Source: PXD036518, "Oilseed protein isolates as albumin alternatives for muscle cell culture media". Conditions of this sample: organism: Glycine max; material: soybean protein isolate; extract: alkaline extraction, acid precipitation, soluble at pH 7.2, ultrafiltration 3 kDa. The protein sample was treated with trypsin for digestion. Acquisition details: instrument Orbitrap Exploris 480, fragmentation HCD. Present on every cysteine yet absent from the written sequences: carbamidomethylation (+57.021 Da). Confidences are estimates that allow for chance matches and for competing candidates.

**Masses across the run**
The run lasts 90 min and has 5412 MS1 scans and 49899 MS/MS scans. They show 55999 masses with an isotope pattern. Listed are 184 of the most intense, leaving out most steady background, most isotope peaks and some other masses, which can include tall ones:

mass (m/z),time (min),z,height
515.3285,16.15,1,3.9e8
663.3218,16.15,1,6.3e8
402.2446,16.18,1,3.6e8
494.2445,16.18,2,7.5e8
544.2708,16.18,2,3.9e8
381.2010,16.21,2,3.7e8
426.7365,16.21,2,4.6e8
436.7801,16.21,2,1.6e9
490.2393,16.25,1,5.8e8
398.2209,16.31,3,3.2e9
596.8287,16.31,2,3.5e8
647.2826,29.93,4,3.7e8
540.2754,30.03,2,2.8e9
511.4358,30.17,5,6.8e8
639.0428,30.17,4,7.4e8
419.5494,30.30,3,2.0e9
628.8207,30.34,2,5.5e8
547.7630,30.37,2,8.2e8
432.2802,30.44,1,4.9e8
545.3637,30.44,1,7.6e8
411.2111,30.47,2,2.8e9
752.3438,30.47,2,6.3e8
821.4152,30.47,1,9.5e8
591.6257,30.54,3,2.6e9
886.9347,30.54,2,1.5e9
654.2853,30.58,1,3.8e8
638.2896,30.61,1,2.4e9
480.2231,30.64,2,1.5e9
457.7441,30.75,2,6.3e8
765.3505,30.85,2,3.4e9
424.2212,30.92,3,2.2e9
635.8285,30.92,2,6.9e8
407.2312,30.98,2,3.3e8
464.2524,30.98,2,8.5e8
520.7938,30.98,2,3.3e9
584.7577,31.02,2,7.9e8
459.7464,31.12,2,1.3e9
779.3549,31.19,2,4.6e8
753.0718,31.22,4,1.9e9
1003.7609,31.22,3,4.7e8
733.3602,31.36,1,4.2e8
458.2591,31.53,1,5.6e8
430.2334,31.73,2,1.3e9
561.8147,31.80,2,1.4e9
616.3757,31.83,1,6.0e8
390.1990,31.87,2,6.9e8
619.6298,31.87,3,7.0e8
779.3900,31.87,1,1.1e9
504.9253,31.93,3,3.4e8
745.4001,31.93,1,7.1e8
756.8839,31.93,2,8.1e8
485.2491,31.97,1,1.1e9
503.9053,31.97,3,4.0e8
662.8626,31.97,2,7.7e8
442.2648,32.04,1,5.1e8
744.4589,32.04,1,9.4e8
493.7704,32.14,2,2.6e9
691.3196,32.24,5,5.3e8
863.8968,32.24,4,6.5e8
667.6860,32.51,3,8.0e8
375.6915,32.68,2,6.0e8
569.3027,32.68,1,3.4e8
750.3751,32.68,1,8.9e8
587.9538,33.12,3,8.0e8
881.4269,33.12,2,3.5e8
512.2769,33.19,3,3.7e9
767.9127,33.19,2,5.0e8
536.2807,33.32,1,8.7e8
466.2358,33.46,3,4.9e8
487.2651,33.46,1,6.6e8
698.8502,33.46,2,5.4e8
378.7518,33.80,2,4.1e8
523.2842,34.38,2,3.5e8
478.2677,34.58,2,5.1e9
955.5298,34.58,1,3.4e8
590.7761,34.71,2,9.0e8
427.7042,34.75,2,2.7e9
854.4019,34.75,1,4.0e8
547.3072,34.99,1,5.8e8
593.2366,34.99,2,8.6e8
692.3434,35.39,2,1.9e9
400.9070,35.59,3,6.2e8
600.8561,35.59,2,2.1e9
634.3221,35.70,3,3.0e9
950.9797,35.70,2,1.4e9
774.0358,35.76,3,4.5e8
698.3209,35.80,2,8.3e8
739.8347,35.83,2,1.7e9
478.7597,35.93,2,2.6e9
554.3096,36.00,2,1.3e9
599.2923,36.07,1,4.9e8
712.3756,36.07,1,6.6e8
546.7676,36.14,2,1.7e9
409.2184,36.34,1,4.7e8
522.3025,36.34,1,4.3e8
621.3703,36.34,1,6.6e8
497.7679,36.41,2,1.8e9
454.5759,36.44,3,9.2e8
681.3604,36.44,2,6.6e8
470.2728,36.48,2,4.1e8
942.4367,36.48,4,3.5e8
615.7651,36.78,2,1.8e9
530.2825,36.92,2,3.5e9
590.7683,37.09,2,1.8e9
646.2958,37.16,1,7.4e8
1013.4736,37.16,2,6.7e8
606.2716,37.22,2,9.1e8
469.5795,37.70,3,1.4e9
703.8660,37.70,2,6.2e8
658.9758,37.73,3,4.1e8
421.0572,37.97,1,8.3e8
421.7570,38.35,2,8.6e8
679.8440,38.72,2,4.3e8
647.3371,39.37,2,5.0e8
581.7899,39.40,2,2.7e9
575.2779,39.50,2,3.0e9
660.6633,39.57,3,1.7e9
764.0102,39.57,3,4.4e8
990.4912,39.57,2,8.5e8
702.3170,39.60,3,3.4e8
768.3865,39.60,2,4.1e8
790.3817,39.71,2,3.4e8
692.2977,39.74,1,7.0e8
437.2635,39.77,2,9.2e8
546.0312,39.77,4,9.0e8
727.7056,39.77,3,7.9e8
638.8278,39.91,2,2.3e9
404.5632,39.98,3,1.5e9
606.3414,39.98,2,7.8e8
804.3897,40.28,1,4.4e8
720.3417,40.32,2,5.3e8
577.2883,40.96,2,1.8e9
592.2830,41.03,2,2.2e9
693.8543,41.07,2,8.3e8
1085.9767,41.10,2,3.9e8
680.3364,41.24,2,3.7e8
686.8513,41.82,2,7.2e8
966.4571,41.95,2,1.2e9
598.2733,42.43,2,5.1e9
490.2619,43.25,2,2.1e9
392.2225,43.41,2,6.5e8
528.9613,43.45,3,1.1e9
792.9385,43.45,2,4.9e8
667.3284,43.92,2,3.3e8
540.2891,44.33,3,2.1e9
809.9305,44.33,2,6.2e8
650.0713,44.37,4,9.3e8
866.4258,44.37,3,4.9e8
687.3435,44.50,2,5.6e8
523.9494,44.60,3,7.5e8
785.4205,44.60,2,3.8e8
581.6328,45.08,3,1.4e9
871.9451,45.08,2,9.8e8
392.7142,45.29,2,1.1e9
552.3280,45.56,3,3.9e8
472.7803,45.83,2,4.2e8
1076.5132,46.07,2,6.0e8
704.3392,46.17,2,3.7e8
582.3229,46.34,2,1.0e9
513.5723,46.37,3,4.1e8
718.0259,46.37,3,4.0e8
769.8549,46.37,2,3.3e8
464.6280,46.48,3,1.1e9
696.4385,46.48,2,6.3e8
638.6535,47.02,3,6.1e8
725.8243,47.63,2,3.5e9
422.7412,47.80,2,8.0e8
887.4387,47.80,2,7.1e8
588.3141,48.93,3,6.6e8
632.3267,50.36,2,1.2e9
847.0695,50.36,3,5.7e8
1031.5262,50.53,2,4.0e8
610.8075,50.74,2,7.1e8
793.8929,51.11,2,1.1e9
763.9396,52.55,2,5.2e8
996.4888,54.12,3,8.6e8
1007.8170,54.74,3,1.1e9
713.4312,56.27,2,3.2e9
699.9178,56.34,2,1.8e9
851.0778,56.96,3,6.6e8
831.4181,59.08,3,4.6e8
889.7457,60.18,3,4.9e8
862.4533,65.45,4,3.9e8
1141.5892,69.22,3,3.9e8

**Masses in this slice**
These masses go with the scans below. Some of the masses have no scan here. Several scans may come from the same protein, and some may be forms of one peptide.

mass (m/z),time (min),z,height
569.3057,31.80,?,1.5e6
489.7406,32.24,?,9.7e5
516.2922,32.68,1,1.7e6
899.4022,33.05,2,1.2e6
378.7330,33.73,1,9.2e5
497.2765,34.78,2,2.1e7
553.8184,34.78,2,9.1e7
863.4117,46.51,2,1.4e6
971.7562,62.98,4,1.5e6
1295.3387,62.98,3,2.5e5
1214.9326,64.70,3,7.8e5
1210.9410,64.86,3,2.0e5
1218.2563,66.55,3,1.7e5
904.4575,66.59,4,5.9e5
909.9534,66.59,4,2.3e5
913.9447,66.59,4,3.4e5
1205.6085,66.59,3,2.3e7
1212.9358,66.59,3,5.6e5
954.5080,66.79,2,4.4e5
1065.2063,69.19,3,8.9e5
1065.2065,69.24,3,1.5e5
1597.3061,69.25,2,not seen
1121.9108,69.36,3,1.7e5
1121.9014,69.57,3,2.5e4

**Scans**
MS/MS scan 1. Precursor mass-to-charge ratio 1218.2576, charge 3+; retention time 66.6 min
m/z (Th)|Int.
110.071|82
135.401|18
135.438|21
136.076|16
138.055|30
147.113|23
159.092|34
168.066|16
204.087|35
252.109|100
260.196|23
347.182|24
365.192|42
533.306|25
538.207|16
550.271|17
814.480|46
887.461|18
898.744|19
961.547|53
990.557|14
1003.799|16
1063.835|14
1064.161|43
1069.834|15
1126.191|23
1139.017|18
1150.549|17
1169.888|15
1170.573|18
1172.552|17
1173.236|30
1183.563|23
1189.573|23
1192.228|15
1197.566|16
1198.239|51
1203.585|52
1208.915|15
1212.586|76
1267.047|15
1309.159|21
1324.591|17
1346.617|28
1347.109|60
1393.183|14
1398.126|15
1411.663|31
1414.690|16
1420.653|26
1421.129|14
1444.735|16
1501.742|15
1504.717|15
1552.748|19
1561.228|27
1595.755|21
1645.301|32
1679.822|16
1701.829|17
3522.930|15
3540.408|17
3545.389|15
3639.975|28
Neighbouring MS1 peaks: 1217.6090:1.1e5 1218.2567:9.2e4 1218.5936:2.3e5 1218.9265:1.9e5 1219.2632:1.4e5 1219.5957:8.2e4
Candidates:
1) HNIGQTSSPDIFNPQAGSITTATSLDFPALSWLK with a calcium ion in place of two protons (+37.947 Da) (unlocalised) [tentative, 40%]
2) something else [tentative, 60%]
Source protein: Glycinin G3 (GY3, P11828), if the peptide is right
Assigned peaks: 110.071 imm H | 147.113 y1 | 159.092 imm W | 252.109 b2 | 260.196 y2 | 347.182 b3-H2O | 365.192 b3 | 533.306 y4 | 550.271 b5 | 814.480 y7 | 961.547 y8 | 1150.549 b11 | 1212.586 parent-NH3^3+ | 1346.617 b26^2+ | 1347.109 b26^2+ M+1 | 1411.663 b13 | 1414.690 y26^2+

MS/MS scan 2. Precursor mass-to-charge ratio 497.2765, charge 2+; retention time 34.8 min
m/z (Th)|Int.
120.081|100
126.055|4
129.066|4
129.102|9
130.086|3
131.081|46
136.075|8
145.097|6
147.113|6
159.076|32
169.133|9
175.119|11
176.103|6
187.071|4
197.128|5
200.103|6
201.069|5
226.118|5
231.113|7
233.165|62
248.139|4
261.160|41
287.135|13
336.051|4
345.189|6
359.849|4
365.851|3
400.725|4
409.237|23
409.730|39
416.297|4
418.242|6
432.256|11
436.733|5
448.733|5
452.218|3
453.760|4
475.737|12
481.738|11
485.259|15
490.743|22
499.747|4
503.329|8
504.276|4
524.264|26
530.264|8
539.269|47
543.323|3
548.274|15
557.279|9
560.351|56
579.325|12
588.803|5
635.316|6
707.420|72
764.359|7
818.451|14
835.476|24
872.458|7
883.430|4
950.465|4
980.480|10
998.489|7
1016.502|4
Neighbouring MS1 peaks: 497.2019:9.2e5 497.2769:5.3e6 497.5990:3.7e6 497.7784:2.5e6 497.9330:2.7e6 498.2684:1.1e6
Candidates:
1) SAQFGSLRK [firm, 99%]
Source protein: Glycinin G3 (GY3, P11828)
Assigned peaks: 120.081 imm F | 129.102 y1-H2O | 130.086 y1-NH3 | 131.081 a2 | 147.113 y1 | 159.076 b2 | 200.103 internal AQ | 287.135 b3 | 409.237 y7-H2O^2+ | 409.730 y7-NH3^2+ | 416.297 y3 | 418.242 y7^2+ | 453.760 y8^2+ | 503.329 y4 | 543.323 y5-NH3 | 560.351 y5 | 707.420 y6 | 818.451 y7-NH3 | 835.476 y7

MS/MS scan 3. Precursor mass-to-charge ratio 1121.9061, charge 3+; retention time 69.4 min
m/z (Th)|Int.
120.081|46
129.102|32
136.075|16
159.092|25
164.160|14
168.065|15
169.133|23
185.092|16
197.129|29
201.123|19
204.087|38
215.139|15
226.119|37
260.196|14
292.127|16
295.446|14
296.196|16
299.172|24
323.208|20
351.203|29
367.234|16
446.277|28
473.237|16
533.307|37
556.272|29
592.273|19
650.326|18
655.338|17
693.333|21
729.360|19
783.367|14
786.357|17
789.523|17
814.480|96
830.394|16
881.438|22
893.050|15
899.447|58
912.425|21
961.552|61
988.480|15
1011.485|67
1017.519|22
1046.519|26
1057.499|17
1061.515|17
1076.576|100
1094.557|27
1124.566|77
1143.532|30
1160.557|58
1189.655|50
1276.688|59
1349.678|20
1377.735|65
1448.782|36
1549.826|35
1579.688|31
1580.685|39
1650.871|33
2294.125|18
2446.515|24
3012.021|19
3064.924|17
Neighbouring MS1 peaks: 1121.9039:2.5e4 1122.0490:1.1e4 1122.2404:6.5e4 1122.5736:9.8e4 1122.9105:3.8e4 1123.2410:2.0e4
Candidates:
1) IGQTSSPDIFNPQAGSITTATSLDFPALSWLK [firm, 99%]
Source protein: Glycinin G3 (GY3, P11828)
Assigned peaks: 120.081 imm F | 129.102 y1-H2O | 159.092 imm W | 185.092 internal SP | 197.129 internal IT-H2O | 201.123 internal SI | 215.139 internal IT | 226.119 internal PQ | 260.196 y2 | 299.172 b3 | 446.277 y3 | 473.237 internal PDIF | 533.307 y4 | 556.272 b6-H2O | 786.357 b8 | 814.480 y7 | 881.438 b9-H2O | 899.447 b9 | 961.552 y8 | 1046.519 b10 | 1076.576 y9 | 1143.532 b11-NH3 | 1160.557 b11 | 1189.655 y10 | 1276.688 y11 | 1377.735 y12 | 1448.782 y13 | 1549.826 y14 | 1650.871 y15

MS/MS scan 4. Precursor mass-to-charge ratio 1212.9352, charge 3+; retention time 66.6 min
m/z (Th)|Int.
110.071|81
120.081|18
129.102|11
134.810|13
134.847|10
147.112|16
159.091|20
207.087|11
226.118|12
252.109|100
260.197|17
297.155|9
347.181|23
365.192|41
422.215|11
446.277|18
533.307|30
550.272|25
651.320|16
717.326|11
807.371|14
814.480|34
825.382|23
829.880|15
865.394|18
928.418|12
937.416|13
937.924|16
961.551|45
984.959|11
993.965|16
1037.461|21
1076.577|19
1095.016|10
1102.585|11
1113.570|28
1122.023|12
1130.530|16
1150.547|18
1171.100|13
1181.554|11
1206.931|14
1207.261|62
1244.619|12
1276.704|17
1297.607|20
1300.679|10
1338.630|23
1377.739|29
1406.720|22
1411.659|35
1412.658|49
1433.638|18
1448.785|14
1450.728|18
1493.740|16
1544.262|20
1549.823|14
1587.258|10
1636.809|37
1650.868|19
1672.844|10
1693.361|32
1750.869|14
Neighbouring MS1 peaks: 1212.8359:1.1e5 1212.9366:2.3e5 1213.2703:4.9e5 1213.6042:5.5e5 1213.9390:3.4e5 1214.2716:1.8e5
Candidates: no peptide assigned

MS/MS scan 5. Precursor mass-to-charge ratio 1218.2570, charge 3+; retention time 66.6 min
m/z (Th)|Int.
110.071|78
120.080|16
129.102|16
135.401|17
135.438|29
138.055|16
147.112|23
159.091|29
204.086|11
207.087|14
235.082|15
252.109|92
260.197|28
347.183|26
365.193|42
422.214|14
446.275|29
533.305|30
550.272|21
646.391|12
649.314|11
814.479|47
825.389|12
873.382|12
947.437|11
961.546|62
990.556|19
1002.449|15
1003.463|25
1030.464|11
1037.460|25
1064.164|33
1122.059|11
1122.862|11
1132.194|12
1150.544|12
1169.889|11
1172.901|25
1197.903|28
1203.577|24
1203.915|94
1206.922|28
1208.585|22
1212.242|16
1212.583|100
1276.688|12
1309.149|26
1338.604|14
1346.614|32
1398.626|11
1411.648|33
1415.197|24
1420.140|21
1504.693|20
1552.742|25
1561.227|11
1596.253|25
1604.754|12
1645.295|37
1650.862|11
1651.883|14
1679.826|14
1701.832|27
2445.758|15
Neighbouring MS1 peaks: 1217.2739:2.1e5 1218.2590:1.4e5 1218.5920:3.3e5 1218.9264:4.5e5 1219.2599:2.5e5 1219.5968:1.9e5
Candidates: unknown

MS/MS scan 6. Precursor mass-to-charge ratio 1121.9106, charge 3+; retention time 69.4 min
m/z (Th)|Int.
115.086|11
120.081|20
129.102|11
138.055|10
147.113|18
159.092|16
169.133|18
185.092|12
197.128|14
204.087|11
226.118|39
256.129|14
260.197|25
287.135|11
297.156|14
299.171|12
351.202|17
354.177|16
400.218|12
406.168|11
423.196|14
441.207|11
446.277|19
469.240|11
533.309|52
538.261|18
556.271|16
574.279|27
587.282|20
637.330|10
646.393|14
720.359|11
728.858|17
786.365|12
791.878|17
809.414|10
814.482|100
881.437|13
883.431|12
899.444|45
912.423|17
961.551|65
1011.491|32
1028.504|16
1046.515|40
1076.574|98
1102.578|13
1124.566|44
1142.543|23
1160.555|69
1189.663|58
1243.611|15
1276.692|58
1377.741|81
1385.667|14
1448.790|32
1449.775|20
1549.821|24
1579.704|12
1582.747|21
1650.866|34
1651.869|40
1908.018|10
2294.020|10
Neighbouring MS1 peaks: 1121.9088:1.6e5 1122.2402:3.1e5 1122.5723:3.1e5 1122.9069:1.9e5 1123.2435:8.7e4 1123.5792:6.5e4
Same precursor as scan 3 and at about the same time. The peaks in common include scan 3's y8, y9, y10, y11, y12, y13, y14 and y15.
Candidates:
1) IGQTSSPDIFNPQAGSITTATSLDFPALSWLK [firm, 99%]
Source protein: Glycinin G3 (GY3, P11828)
Assigned peaks: 120.081 imm F | 129.102 y1-H2O | 147.113 y1 | 159.092 imm W | 185.092 internal SP | 226.118 internal PQ | 260.197 y2 | 287.135 internal GQT | 297.156 internal PQA | 299.171 b3 | 354.177 internal PQAG | 400.218 b4 | 441.207 internal PQAGS | 446.277 y3 | 469.240 b5-H2O | 533.309 y4 | 556.271 b6-H2O | 574.279 b6 | 587.282 internal PDIFN | 646.393 y5 | 786.365 b8 | 814.482 y7 | 881.437 b9-H2O | 899.444 b9 | 961.551 y8 | 1028.504 b10-H2O | 1046.515 b10 | 1076.574 y9 | 1102.578 y21^2+ | 1142.543 b11-H2O | 1160.555 b11 | 1189.663 y10 | 1276.692 y11 | 1377.741 y12 | 1385.667 b13 | 1448.790 y13 | 1549.821 y14 | 1582.747 b16-H2O | 1650.866 y15 | 1651.869 y15 M+1 | 1908.018 y18

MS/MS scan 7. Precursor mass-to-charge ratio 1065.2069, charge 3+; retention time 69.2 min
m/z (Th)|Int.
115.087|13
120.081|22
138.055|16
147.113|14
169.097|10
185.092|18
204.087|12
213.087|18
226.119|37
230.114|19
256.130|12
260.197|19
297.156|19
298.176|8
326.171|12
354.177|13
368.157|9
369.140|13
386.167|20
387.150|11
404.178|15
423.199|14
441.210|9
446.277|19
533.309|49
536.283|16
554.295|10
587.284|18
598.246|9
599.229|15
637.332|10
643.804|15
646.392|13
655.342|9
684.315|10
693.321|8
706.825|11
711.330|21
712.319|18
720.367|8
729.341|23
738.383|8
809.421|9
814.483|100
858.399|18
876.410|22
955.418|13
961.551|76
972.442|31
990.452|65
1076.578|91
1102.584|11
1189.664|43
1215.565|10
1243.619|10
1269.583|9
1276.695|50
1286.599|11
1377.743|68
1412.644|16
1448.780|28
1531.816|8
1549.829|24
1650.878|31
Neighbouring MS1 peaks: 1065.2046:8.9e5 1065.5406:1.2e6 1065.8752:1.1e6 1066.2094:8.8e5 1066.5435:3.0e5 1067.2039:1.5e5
Compared with scan 3, this peptide measures about 170.10 Da lighter. Shared peaks include scan 3's y8, y9, y10, y11, y12, y13, y14 and y15. Shifted by that mass: that scan's b9 to 729.341 (b7 here), b10 to 876.410 (b8 here), b11 to 990.452 (b9 here).
Candidates:
1) QTSSPDIFNPQAGSITTATSLDFPALSWLK [firm, 99%]
Source protein: Glycinin G3 (GY3, P11828)
Assigned peaks: 120.081 imm F | 147.113 y1 | 169.097 internal PA | 185.092 internal SP | 213.087 b2-NH3 | 226.119 internal PQ | 230.114 b2 | 260.197 y2 | 297.156 internal PQA | 326.171 internal PDI | 354.177 internal PQAG | 386.167 b4-H2O | 387.150 b4-NH3 | 404.178 b4 | 441.210 internal PQAGS | 446.277 y3 | 533.309 y4 | 554.295 internal PQAGSI | 587.284 internal PDIFN | 598.246 b6-H2O | 599.229 b6-NH3 | 646.392 y5 | 711.330 b7-H2O | 712.319 b7-NH3 | 729.341 b7 | 814.483 y7 | 858.399 b8-H2O | 876.410 b8 | 961.551 y8 | 972.442 b9-H2O | 990.452 b9 | 1076.578 y9 | 1102.584 y21^2+ | 1189.664 y10 | 1215.565 b11 | 1269.583 b12-NH3 | 1276.695 y11 | 1286.599 b12 | 1377.743 y12 | 1412.644 b14-H2O | 1448.780 y13 | 1531.816 y14-H2O | 1549.829 y14 | 1650.878 y15

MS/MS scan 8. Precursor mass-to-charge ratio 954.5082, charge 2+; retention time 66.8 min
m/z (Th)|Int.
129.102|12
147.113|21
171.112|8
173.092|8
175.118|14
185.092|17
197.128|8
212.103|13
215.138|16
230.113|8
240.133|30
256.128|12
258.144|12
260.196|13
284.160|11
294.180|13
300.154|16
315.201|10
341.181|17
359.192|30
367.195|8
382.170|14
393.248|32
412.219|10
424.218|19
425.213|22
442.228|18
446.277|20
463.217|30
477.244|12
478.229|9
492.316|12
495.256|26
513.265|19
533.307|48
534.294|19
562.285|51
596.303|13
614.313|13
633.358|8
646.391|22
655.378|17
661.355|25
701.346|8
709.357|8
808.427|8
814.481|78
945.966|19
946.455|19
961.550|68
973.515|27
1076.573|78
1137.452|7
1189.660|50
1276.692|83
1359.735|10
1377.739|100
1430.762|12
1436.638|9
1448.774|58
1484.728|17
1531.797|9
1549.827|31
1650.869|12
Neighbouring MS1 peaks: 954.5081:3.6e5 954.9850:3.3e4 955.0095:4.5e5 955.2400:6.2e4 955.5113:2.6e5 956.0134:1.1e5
Against scan 7, the neutral mass is about 1285.60 Da lighter. The peaks in common include scan 7's y8, y9, y10, y11, y12, y13, y14 and y15.
Candidates:
1) GSITTATSLDFPALSWLK [firm, 99%]
Source protein: Glycinin G3 (GY3, P11828)
Assigned peaks: 129.102 y1-H2O | 147.113 y1 | 173.092 internal TA | 197.128 internal IT-H2O | 215.138 internal IT | 240.133 b3-H2O | 258.144 b3 | 260.196 y2 | 341.181 b4-H2O | 359.192 b4 | 442.228 b5-H2O | 446.277 y3 | 463.217 internal SLDF | 513.265 b6-H2O | 533.307 y4 | 614.313 b7-H2O | 646.391 y5 | 701.346 b8-H2O | 814.481 y7 | 961.550 y8 | 1076.573 y9 | 1189.660 y10 | 1276.692 y11 | 1359.735 y12-H2O | 1377.739 y12 | 1430.762 y13-H2O | 1448.774 y13 | 1549.827 y14 | 1650.869 y15

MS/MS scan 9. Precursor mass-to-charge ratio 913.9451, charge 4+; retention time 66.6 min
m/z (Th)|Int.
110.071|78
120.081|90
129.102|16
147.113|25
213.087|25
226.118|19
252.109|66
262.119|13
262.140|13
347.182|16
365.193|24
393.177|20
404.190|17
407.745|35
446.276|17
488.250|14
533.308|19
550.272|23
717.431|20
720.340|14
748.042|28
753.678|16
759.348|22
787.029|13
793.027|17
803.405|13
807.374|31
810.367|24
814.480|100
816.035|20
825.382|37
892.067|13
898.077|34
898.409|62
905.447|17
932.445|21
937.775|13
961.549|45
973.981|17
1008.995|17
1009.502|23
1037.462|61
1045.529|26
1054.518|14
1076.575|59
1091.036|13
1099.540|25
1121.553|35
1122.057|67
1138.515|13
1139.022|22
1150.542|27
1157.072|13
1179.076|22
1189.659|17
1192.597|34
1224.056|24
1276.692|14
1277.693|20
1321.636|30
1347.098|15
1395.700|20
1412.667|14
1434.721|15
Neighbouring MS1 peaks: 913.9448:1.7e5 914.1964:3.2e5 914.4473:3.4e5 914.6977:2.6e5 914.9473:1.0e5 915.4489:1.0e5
Candidates: none found

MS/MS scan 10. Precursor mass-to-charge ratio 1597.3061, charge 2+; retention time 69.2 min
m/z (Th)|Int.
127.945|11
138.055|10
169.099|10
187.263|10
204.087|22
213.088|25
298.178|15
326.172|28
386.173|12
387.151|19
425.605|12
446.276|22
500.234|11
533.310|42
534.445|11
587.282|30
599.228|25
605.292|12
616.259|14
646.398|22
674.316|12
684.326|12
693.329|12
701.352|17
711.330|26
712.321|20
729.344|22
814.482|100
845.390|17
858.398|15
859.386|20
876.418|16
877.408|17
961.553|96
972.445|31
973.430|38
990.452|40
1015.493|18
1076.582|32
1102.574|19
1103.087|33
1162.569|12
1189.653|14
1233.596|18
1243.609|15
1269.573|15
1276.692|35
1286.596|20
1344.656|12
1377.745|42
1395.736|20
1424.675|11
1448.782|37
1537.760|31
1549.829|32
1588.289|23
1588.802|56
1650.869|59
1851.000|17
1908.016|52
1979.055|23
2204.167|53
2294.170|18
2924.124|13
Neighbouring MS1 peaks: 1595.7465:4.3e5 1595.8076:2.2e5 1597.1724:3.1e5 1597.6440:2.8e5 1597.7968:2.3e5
Same neutral mass as scan 7, in a different charge state and at about the same time. Shared peaks include that scan's y9, y10, y11, y12, y13, y14, y15 and y21^2+.
Candidates:
1) QTSSPDIFNPQAGSITTATSLDFPALSWLK [firm, 99%]
Source protein: Glycinin G3 (GY3, P11828)
Assigned peaks: 169.099 internal PA | 213.088 b2-NH3 | 326.172 internal PDI | 386.173 b4-H2O | 387.151 b4-NH3 | 446.276 y3 | 533.310 y4 | 587.282 internal PDIFN | 599.228 b6-NH3 | 616.259 b6 | 646.398 y5 | 701.352 a7 | 711.330 b7-H2O | 712.321 b7-NH3 | 729.344 b7 | 814.482 y7 | 858.398 b8-H2O | 859.386 b8-NH3 | 876.418 b8 | 961.553 y8 | 972.445 b9-H2O | 973.430 b9-NH3 | 990.452 b9 | 1076.582 y9 | 1102.574 y21^2+ | 1189.653 y10 | 1269.573 b12-NH3 | 1276.692 y11 | 1286.596 b12 | 1377.745 y12 | 1395.736 y26^2+ | 1448.782 y13 | 1549.829 y14 | 1588.289 parent-H2O^2+ | 1588.802 parent-NH3^2+ | 1650.869 y15 | 1851.000 y17 | 1908.016 y18 | 1979.055 y19 | 2204.167 y21

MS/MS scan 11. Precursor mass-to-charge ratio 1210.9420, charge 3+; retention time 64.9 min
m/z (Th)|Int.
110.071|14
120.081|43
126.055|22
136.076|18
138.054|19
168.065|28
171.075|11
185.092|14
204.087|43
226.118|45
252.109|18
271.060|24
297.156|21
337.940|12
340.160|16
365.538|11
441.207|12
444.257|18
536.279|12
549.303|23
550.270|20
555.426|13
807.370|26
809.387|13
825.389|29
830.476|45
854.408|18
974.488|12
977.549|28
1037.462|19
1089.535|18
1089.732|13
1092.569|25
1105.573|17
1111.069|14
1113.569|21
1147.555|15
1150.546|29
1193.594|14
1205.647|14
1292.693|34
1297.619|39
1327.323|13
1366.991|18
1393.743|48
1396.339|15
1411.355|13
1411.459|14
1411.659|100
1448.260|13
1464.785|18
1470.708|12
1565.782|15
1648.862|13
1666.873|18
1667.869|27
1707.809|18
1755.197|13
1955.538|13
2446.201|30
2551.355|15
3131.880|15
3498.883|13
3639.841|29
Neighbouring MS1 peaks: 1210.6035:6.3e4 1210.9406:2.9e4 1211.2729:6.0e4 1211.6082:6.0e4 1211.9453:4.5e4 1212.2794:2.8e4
Candidates:
1) HNIGQTSSPDIFNPQAGSITTATSLDFPALSW(+15.99)LK [fair, 70%]
2) something else [speculative, 30%]
Source protein: Glycinin G3 (GY3, P11828), if the peptide is right
Assigned peaks: 110.071 imm H | 120.081 imm F | 185.092 internal SP | 226.118 internal PQ | 252.109 b2 | 297.156 internal PQA | 340.160 internal NPQ | 441.207 internal PQAGS | 549.303 y4 | 550.270 b5 | 807.370 b8-H2O | 825.389 b8 | 830.476 y7 | 854.408 b16^2+ | 977.549 y8 | 1037.462 b10 | 1092.569 y9 | 1150.546 b11 | 1205.647 y10 | 1292.693 y11 | 1297.619 b12 | 1393.743 y12 | 1411.659 b13 | 1464.785 y13 | 1648.862 y15-H2O | 1666.873 y15 | 1667.869 y15 M+1 | 1707.809 b16

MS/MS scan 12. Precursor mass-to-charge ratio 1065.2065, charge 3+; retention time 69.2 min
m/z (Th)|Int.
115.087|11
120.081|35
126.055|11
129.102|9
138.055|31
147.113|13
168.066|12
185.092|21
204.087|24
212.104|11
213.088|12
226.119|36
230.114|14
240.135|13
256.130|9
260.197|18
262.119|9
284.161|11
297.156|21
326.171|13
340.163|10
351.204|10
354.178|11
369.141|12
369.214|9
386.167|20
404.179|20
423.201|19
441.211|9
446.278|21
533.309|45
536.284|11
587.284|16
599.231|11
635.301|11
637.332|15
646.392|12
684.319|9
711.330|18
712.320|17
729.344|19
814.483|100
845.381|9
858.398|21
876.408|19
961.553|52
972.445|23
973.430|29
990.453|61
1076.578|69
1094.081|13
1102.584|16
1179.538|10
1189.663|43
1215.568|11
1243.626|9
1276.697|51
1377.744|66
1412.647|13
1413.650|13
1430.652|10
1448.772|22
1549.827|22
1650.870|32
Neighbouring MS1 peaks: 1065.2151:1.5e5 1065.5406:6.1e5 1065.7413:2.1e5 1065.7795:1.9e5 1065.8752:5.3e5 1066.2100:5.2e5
Same neutral mass as scan 10, at another charge and at about the same time. Shared peaks include that scan's y9, y10, y11, y12, y13, y14, y15 and y21^2+.
Candidates:
1) QTSSPDIFNPQAGSITTATSLDFPALSWLK [firm, 99%]
Source protein: Glycinin G3 (GY3, P11828)
Assigned peaks: 120.081 imm F | 129.102 y1-H2O | 147.113 y1 | 185.092 internal SP | 212.104 b2-H2O | 213.088 b2-NH3 | 226.119 internal PQ | 230.114 b2 | 260.197 y2 | 262.119 internal FN | 297.156 internal PQA | 326.171 internal PDI | 340.163 internal NPQ | 354.178 internal PQAG | 369.214 internal PALS | 386.167 b4-H2O | 404.179 b4 | 441.211 internal PQAGS | 446.278 y3 | 533.309 y4 | 587.284 internal PDIFN | 599.231 b6-NH3 | 646.392 y5 | 711.330 b7-H2O | 712.320 b7-NH3 | 729.344 b7 | 814.483 y7 | 858.398 b8-H2O | 876.408 b8 | 961.553 y8 | 972.445 b9-H2O | 973.430 b9-NH3 | 990.453 b9 | 1076.578 y9 | 1094.081 y21-NH3^2+ | 1102.584 y21^2+ | 1189.663 y10 | 1215.568 b11 | 1276.697 y11 | 1377.744 y12 | 1412.647 b14-H2O | 1413.650 b14-H2O M+1 | 1430.652 b14 | 1448.772 y13 | 1549.827 y14 | 1650.870 y15

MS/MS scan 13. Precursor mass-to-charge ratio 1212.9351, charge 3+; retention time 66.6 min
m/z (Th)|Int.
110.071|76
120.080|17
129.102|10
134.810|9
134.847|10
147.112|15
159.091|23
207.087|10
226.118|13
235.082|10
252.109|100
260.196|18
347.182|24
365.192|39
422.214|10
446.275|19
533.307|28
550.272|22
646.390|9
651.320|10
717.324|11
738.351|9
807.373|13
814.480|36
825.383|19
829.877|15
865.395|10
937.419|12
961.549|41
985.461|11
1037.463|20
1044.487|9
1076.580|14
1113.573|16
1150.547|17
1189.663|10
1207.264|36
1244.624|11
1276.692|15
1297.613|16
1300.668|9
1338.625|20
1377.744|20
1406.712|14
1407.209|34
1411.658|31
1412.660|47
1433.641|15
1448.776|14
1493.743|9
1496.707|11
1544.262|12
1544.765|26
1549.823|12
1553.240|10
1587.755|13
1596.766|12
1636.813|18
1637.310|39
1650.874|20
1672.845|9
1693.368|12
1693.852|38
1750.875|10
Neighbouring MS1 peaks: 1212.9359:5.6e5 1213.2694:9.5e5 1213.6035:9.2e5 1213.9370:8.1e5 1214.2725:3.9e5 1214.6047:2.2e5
Candidates: none found

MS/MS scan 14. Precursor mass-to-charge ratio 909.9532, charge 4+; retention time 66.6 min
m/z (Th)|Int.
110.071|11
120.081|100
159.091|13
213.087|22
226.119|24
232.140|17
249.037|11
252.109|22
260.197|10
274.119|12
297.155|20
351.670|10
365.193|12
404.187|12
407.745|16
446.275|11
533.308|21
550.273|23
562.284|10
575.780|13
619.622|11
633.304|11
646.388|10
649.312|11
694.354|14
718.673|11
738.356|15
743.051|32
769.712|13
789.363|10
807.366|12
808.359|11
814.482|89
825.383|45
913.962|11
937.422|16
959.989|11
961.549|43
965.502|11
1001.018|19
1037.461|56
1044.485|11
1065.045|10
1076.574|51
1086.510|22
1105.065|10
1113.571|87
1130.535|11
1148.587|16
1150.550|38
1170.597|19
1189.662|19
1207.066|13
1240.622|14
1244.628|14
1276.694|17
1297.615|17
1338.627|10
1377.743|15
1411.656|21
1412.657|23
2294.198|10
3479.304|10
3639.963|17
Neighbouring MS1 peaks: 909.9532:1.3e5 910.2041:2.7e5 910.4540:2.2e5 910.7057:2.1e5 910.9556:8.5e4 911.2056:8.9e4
Candidates: not identified

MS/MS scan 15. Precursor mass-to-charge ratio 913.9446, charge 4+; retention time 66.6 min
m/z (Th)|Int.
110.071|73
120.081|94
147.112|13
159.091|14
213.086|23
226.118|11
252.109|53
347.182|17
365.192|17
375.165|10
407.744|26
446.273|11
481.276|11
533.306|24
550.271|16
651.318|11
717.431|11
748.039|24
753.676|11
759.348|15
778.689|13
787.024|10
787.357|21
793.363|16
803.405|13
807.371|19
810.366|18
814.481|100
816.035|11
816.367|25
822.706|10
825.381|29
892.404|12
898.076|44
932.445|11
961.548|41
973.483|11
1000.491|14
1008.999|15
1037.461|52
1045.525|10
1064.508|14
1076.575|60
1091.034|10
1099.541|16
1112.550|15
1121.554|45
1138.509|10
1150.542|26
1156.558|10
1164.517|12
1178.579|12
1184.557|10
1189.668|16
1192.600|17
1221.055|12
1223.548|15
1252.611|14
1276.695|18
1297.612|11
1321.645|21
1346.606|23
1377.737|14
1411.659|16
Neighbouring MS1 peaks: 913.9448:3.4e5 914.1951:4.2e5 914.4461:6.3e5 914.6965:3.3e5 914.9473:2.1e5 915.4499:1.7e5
Candidates: unknown

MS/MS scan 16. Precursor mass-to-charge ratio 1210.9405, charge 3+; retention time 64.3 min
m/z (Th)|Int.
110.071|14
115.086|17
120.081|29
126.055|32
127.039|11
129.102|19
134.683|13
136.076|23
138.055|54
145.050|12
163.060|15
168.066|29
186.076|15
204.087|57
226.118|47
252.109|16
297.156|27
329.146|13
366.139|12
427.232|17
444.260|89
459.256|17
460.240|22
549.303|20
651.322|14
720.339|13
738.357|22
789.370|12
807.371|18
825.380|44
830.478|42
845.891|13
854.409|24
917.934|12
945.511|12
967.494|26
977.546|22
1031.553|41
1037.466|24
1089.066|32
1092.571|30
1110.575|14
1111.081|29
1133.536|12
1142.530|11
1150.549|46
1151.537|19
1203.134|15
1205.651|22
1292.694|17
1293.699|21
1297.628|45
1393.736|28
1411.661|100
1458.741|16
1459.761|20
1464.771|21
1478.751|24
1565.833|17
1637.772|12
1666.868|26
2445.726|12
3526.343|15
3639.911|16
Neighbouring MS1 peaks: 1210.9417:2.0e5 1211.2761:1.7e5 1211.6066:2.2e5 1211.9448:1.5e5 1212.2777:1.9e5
Candidates:
1) HNIGQTSSPDIFNPQAGSITTATSLDFPALSW(+15.99)LK [fair, 70%]
2) something else [speculative, 30%]
Source protein: Glycinin G3 (GY3, P11828), if the peptide is right
Assigned peaks: 110.071 imm H | 120.081 imm F | 129.102 y1-H2O | 226.118 internal PQ | 252.109 b2 | 297.156 internal PQA | 444.260 y3-H2O | 549.303 y4 | 651.322 b6 | 720.339 b7-H2O | 738.357 b7 | 807.371 b8-H2O | 825.380 b8 | 830.478 y7 | 845.891 b16-NH3^2+ | 854.409 b16^2+ | 977.546 y8 | 1037.466 b10 | 1092.571 y9 | 1110.575 y21^2+ | 1111.081 y21^2+ M+1 | 1150.549 b11 | 1205.651 y10 | 1292.694 y11 | 1293.699 y11 M+1 | 1297.628 b12 | 1393.736 y12 | 1411.661 b13 | 1464.771 y13 | 1565.833 y14 | 1666.868 y15

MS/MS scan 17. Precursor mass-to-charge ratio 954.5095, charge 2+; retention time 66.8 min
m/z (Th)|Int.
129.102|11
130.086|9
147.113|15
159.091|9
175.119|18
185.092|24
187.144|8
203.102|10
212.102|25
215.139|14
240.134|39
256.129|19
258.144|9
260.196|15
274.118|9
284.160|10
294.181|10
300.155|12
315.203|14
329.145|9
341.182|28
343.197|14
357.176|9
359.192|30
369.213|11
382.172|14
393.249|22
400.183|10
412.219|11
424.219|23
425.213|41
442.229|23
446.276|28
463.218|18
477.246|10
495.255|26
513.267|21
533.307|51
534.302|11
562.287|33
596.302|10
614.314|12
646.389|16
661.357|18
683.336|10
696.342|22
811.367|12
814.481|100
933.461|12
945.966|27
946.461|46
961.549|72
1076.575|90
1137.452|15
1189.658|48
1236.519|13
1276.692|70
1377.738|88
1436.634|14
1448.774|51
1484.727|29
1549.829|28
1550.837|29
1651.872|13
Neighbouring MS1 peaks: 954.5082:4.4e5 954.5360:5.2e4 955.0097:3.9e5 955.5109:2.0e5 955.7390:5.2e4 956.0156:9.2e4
The same precursor as scan 8 and at about the same time. The peaks in common include that scan's y7, y8, y9, y10, y11, y12, y13 and y14.
Candidates:
1) GSITTATSLDFPALSWLK [firm, 99%]
Source protein: Glycinin G3 (GY3, P11828)
Assigned peaks: 129.102 y1-H2O | 130.086 y1-NH3 | 147.113 y1 | 159.091 imm W | 185.092 internal TT-H2O | 187.144 internal IT-CO | 203.102 internal TT | 215.139 internal IT | 240.134 b3-H2O | 258.144 b3 | 260.196 y2 | 274.118 internal SW | 341.182 b4-H2O | 359.192 b4 | 369.213 internal PALS | 442.229 b5-H2O | 446.276 y3 | 463.218 internal SLDF | 513.267 b6-H2O | 533.307 y4 | 614.314 b7-H2O | 646.389 y5 | 814.481 y7 | 961.549 y8 | 1076.575 y9 | 1189.658 y10 | 1276.692 y11 | 1377.738 y12 | 1448.774 y13 | 1549.829 y14 | 1550.837 y14 M+1

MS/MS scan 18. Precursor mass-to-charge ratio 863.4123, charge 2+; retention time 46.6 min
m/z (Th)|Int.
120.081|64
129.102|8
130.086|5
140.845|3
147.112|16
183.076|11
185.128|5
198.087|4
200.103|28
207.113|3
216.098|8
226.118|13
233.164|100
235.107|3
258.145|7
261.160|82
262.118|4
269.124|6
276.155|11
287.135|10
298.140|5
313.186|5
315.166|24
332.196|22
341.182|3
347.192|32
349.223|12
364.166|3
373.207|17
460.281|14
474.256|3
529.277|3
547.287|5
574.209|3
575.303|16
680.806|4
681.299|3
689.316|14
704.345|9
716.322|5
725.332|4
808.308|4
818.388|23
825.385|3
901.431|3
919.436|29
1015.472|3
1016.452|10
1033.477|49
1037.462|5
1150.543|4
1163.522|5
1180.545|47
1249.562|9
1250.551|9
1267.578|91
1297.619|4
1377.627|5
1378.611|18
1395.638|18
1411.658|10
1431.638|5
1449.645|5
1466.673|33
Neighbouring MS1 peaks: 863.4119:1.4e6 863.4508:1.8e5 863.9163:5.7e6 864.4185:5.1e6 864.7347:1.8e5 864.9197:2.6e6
Candidates:
1) HNIGQTSSPDIFNPQA [fair, 70%]
2) something else [speculative, 30%]
Source protein: Glycinin G3 (GY3, P11828), if the peptide is right
Assigned peaks: 120.081 imm F | 200.103 y2-H2O | 298.140 y3-NH3 | 315.166 y3 | 825.385 b8 | 901.431 y8 | 1037.462 b10 | 1150.543 b11 | 1297.619 b12 | 1411.658 b13

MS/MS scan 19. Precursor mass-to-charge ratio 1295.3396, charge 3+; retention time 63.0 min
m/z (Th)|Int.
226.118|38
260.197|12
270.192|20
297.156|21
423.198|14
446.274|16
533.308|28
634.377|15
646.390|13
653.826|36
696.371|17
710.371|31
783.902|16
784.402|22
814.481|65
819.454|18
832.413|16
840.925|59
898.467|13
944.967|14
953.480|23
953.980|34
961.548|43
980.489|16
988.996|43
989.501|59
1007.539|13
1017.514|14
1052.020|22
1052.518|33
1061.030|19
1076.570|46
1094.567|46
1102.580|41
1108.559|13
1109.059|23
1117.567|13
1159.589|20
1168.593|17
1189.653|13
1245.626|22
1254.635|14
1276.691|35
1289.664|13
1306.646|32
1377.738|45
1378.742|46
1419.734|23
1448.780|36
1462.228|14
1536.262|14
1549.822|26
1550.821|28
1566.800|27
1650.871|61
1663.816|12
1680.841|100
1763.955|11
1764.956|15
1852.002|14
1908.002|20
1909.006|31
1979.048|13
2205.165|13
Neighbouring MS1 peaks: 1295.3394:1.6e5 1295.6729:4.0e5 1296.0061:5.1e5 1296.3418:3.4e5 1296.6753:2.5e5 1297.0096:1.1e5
Against scan 6, this peptide measures about 520.29 Da heavier. The peaks in common include that scan's y10, y11, y12, y13, y14, y15, y18 and y21^2+. Moved by the same mass: that scan's b3 to 819.454 (b7 here), b6 to 1094.567 (b10 here), b8 to 1306.646 (b12 here), b9 to 1419.734 (b13 here), b10 to 1566.800 (b14 here).
Candidates:
1) LRHNIGQTSSPDIFNPQAGSITTATSLDFPALSWLK [firm, 99%]
Source protein: Glycinin G3 (GY3, P11828)
Assigned peaks: 226.118 internal PQ | 260.197 y2 | 270.192 b2 | 297.156 internal PQA | 446.274 y3 | 533.308 y4 | 634.377 b5 | 646.390 y5 | 653.826 b12^2+ | 710.371 b13^2+ | 783.902 b14^2+ | 784.402 b14^2+ M+1 | 814.481 y7 | 819.454 b7 | 832.413 b15-NH3^2+ | 840.925 b15^2+ | 944.967 b17-NH3^2+ | 953.480 b17^2+ | 953.980 b17^2+ M+1 | 961.548 y8 | 980.489 b18-NH3^2+ | 988.996 b18^2+ | 989.501 b18^2+ M+1 | 1007.539 b9 | 1017.514 b19^2+ | 1052.020 b20-H2O^2+ | 1052.518 b20-NH3^2+ | 1061.030 b20^2+ | 1076.570 y9 | 1094.567 b10 | 1102.580 y21^2+ | 1108.559 b21-H2O^2+ | 1109.059 b21-NH3^2+ | 1117.567 b21^2+ | 1189.653 y10 | 1245.626 b24-NH3^2+ | 1276.691 y11 | 1306.646 b12 | 1377.738 y12 | 1378.742 y12 M+1 | 1419.734 b13 | 1448.780 y13 | 1462.228 b28^2+ | 1549.822 y14 | 1550.821 y14 M+1 | 1566.800 b14 | 1650.871 y15 | 1663.816 b15-NH3 | 1680.841 b15 | 1763.955 y16 | 1764.956 y16 M+1 | 1908.002 y18 | 1909.006 y18 M+1 | 1979.048 y19

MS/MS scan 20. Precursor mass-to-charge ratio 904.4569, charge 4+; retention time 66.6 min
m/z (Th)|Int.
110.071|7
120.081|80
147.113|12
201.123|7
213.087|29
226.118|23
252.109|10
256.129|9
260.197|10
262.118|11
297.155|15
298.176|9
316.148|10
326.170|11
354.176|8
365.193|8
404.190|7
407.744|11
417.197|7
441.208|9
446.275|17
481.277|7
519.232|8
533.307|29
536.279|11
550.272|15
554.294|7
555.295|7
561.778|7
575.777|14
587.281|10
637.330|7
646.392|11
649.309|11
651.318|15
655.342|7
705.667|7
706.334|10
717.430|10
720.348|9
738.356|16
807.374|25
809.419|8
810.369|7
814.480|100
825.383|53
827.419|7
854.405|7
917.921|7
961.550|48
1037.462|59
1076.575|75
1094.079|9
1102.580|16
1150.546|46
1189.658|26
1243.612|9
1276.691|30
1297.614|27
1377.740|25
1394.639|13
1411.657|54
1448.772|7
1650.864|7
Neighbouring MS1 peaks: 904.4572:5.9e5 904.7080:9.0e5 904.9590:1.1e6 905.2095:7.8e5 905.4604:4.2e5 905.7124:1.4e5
Against scan 6, this peptide measures about 251.09 Da heavier. Shared peaks include scan 6's y8, y9, y10, y11, y12, y13, y15 and y21^2+. Shifted by that mass: that scan's b3 to 550.272 (b5 here), b4 to 651.318 (b6 here), b6 to 825.383 (b8 here), b8 to 1037.462 (b10 here), b9 to 1150.546 (b11 here).
Candidates:
1) HNIGQTSSPDIFNPQAGSITTATSLDFPALSWLK [firm, 99%]
Source protein: Glycinin G3 (GY3, P11828)
Assigned peaks: 110.071 imm H | 120.081 imm F | 147.113 y1 | 201.123 internal SI | 213.087 internal PD | 226.118 internal PQ | 252.109 b2 | 260.197 y2 | 262.118 internal FN | 297.155 internal PQA | 316.148 internal SLD | 326.170 internal PDI | 354.176 internal PQAG | 365.193 b3 | 404.190 b8-H2O^2+ | 407.744 y7^2+ | 417.197 internal TSLD | 441.208 internal PQAGS | 446.275 y3 | 481.277 y8^2+ | 519.232 b10^2+ | 533.307 y4 | 550.272 b5 | 554.294 internal PQAGSI | 555.295 internal PALSW | 575.777 b11^2+ | 587.281 internal PDIFN | 646.392 y5 | 649.309 b12^2+ | 651.318 b6 | 706.334 b13^2+ | 717.430 y6 | 738.356 b7 | 807.374 b8-H2O | 810.369 b15-NH3^2+ | 814.480 y7 | 825.383 b8 | 854.405 b16^2+ | 917.921 b18-NH3^2+ | 961.550 y8 | 1037.462 b10 | 1076.575 y9 | 1102.580 y21^2+ | 1150.546 b11 | 1189.658 y10 | 1276.691 y11 | 1297.614 b12 | 1377.740 y12 | 1394.639 b13-NH3 | 1411.657 b13 | 1448.772 y13 | 1650.864 y15

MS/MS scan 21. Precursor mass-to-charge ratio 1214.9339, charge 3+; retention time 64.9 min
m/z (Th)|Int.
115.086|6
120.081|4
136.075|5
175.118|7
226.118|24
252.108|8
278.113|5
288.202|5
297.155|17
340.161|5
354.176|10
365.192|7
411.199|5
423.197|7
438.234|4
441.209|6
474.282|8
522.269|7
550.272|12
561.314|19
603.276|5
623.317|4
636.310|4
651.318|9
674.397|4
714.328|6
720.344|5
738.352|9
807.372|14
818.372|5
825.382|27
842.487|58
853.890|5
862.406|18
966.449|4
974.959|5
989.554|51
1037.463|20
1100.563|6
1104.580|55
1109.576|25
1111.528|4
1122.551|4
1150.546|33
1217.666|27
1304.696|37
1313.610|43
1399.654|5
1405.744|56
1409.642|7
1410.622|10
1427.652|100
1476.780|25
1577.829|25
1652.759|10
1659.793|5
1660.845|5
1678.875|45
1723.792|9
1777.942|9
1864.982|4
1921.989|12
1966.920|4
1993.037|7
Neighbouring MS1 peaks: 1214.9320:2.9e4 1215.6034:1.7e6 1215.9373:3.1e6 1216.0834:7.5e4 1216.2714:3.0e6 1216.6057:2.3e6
Relative to scan 20, this peptide measures about 27.98 Da heavier. Recurring here: that scan's b2, b3, b5, b6, b7, b8, b10 and b11. Moved by the same mass: scan 20's y8 to 989.554, y9 to 1104.580, y10 to 1217.666, y11 to 1304.696, y12 to 1405.744.
Candidates:
1) HNIGQTSSPDIFNPQAGSITTATSLDFPALS(+27.99)WLK [fair, 75%]
2) something else [speculative, 25%]
Source protein: Glycinin G3 (GY3, P11828), if the peptide is right
Assigned peaks: 120.081 imm F | 226.118 internal PQ | 252.108 b2 | 297.155 internal PQA | 340.161 internal NPQ | 354.176 internal PQAG | 365.192 b3 | 411.199 internal NPQA | 441.209 internal PQAGS | 550.272 b5 | 561.314 y4 | 651.318 b6 | 674.397 y5 | 720.344 b7-H2O | 738.352 b7 | 807.372 b8-H2O | 825.382 b8 | 842.487 y7 | 989.554 y8 | 1037.463 b10 | 1104.580 y9 | 1150.546 b11 | 1217.666 y10 | 1304.696 y11 | 1405.744 y12 | 1476.780 y13 | 1577.829 y14 | 1660.845 y15-H2O | 1678.875 y15

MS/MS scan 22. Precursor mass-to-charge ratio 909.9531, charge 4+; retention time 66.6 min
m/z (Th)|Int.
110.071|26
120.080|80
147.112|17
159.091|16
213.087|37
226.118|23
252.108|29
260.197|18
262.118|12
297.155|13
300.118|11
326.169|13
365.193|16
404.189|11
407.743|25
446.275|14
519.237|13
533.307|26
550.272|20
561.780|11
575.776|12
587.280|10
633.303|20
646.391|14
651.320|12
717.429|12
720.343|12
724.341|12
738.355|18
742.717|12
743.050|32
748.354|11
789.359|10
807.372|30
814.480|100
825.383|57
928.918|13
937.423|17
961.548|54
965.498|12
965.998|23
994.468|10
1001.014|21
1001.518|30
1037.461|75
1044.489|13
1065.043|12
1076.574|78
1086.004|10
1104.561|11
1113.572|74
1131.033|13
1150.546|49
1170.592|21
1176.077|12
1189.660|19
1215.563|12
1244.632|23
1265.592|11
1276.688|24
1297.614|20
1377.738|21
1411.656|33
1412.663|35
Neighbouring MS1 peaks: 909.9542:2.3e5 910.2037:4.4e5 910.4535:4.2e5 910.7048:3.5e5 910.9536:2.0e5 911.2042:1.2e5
Candidates: no peptide assigned

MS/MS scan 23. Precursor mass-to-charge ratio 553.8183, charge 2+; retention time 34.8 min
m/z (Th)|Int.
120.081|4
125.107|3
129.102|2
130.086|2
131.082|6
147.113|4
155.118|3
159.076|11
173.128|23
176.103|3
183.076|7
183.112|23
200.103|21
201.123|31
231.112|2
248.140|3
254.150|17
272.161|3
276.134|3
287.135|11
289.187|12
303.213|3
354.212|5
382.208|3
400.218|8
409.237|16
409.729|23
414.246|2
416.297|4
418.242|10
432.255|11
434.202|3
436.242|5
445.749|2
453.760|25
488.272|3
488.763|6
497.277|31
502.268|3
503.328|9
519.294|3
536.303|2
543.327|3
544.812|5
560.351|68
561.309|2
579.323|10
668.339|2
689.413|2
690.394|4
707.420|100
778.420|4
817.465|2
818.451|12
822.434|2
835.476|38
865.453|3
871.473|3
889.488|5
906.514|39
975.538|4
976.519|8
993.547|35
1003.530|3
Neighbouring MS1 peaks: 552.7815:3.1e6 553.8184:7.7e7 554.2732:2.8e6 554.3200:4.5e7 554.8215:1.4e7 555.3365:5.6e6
Relative to scan 2, this peptide measures about 113.08 Da heavier. The two peak together, so the shorter may have broken off the longer in the ion source. Shared peaks include that scan's y1, y3, y4, y5, y6, y7, y7^2+ and y8^2+. Shifted by that mass: scan 2's b2 to 272.161 (b3 here), b3 to 400.218 (b4 here).
Candidates:
1) LSAQFGSLRK [firm, 99%]
Source protein: Glycinin G3 (GY3, P11828)
Assigned peaks: 120.081 imm F | 129.102 y1-H2O | 130.086 y1-NH3 | 131.082 internal SA-CO | 147.113 y1 | 159.076 internal SA | 173.128 a2 | 183.112 b2-H2O | 200.103 internal AQ | 201.123 b2 | 248.140 internal QF-CO | 254.150 b3-H2O | 272.161 b3 | 276.134 internal QF | 287.135 internal SAQ | 303.213 y2 | 354.212 y6^2+ | 382.208 b4-H2O | 400.218 b4 | 409.237 y7-H2O^2+ | 409.729 y7-NH3^2+ | 414.246 internal GSLR | 416.297 y3 | 418.242 y7^2+ | 434.202 internal SAQF | 453.760 y8^2+ | 488.272 y9-H2O^2+ | 488.763 y9-NH3^2+ | 497.277 y9^2+ | 503.328 y4 | 543.327 y5-NH3 | 544.812 parent-H2O^2+ | 560.351 y5 | 689.413 y6-H2O | 690.394 y6-NH3 | 707.420 y6 | 817.465 y7-H2O | 818.451 y7-NH3 | 835.476 y7 | 889.488 y8-NH3 | 906.514 y8 | 975.538 y9-H2O | 976.519 y9-NH3 | 993.547 y9

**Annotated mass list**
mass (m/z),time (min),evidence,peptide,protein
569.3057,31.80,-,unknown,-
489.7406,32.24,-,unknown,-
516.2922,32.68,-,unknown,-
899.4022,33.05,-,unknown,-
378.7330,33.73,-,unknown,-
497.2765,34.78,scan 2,SAQFGSLRK,GY3
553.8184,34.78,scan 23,LSAQFGSLRK,GY3
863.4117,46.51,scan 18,HNIGQTSSPDIFNPQA (uncertain),"GY3, if the peptide is right"
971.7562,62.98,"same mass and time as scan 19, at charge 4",LRHNIGQTSSPDIFNPQAGSITTATSLDFPALSWLK,GY3
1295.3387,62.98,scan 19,LRHNIGQTSSPDIFNPQAGSITTATSLDFPALSWLK,GY3
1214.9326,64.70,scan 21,HNIGQTSSPDIFNPQAGSITTATSLDFPALS(+27.99)WLK (uncertain),"GY3, if the peptide is right"
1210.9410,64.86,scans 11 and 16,HNIGQTSSPDIFNPQAGSITTATSLDFPALSW(+15.99)LK (uncertain),"GY3, if the peptide is right"
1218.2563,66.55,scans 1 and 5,HNIGQTSSPDIFNPQAGSITTATSLDFPALSWLK with a calcium ion in place of two protons (+37.947 Da) (unlocalised) (only a guess),"GY3, if the peptide is right"
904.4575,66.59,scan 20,HNIGQTSSPDIFNPQAGSITTATSLDFPALSWLK,GY3
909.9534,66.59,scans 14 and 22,unknown,-
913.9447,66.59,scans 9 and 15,unknown,-
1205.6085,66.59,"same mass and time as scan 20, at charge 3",HNIGQTSSPDIFNPQAGSITTATSLDFPALSWLK,GY3
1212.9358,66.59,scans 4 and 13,unknown,-
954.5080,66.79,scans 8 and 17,GSITTATSLDFPALSWLK,GY3
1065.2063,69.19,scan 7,QTSSPDIFNPQAGSITTATSLDFPALSWLK,GY3
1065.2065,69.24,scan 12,QTSSPDIFNPQAGSITTATSLDFPALSWLK,GY3
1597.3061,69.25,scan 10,QTSSPDIFNPQAGSITTATSLDFPALSWLK,GY3
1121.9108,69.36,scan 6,IGQTSSPDIFNPQAGSITTATSLDFPALSWLK,GY3
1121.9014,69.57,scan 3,IGQTSSPDIFNPQAGSITTATSLDFPALSWLK,GY3

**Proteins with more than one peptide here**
- Scans 2, 3, 6, 7, 8, 10, 12, 17, 19, 20 and 23: 7 peptides of Glycinin G3 (GY3, P11828). These scans cover residues 307-352 of its 481 residues. Scans 1, 11, 16, 18 and 21 may belong here too.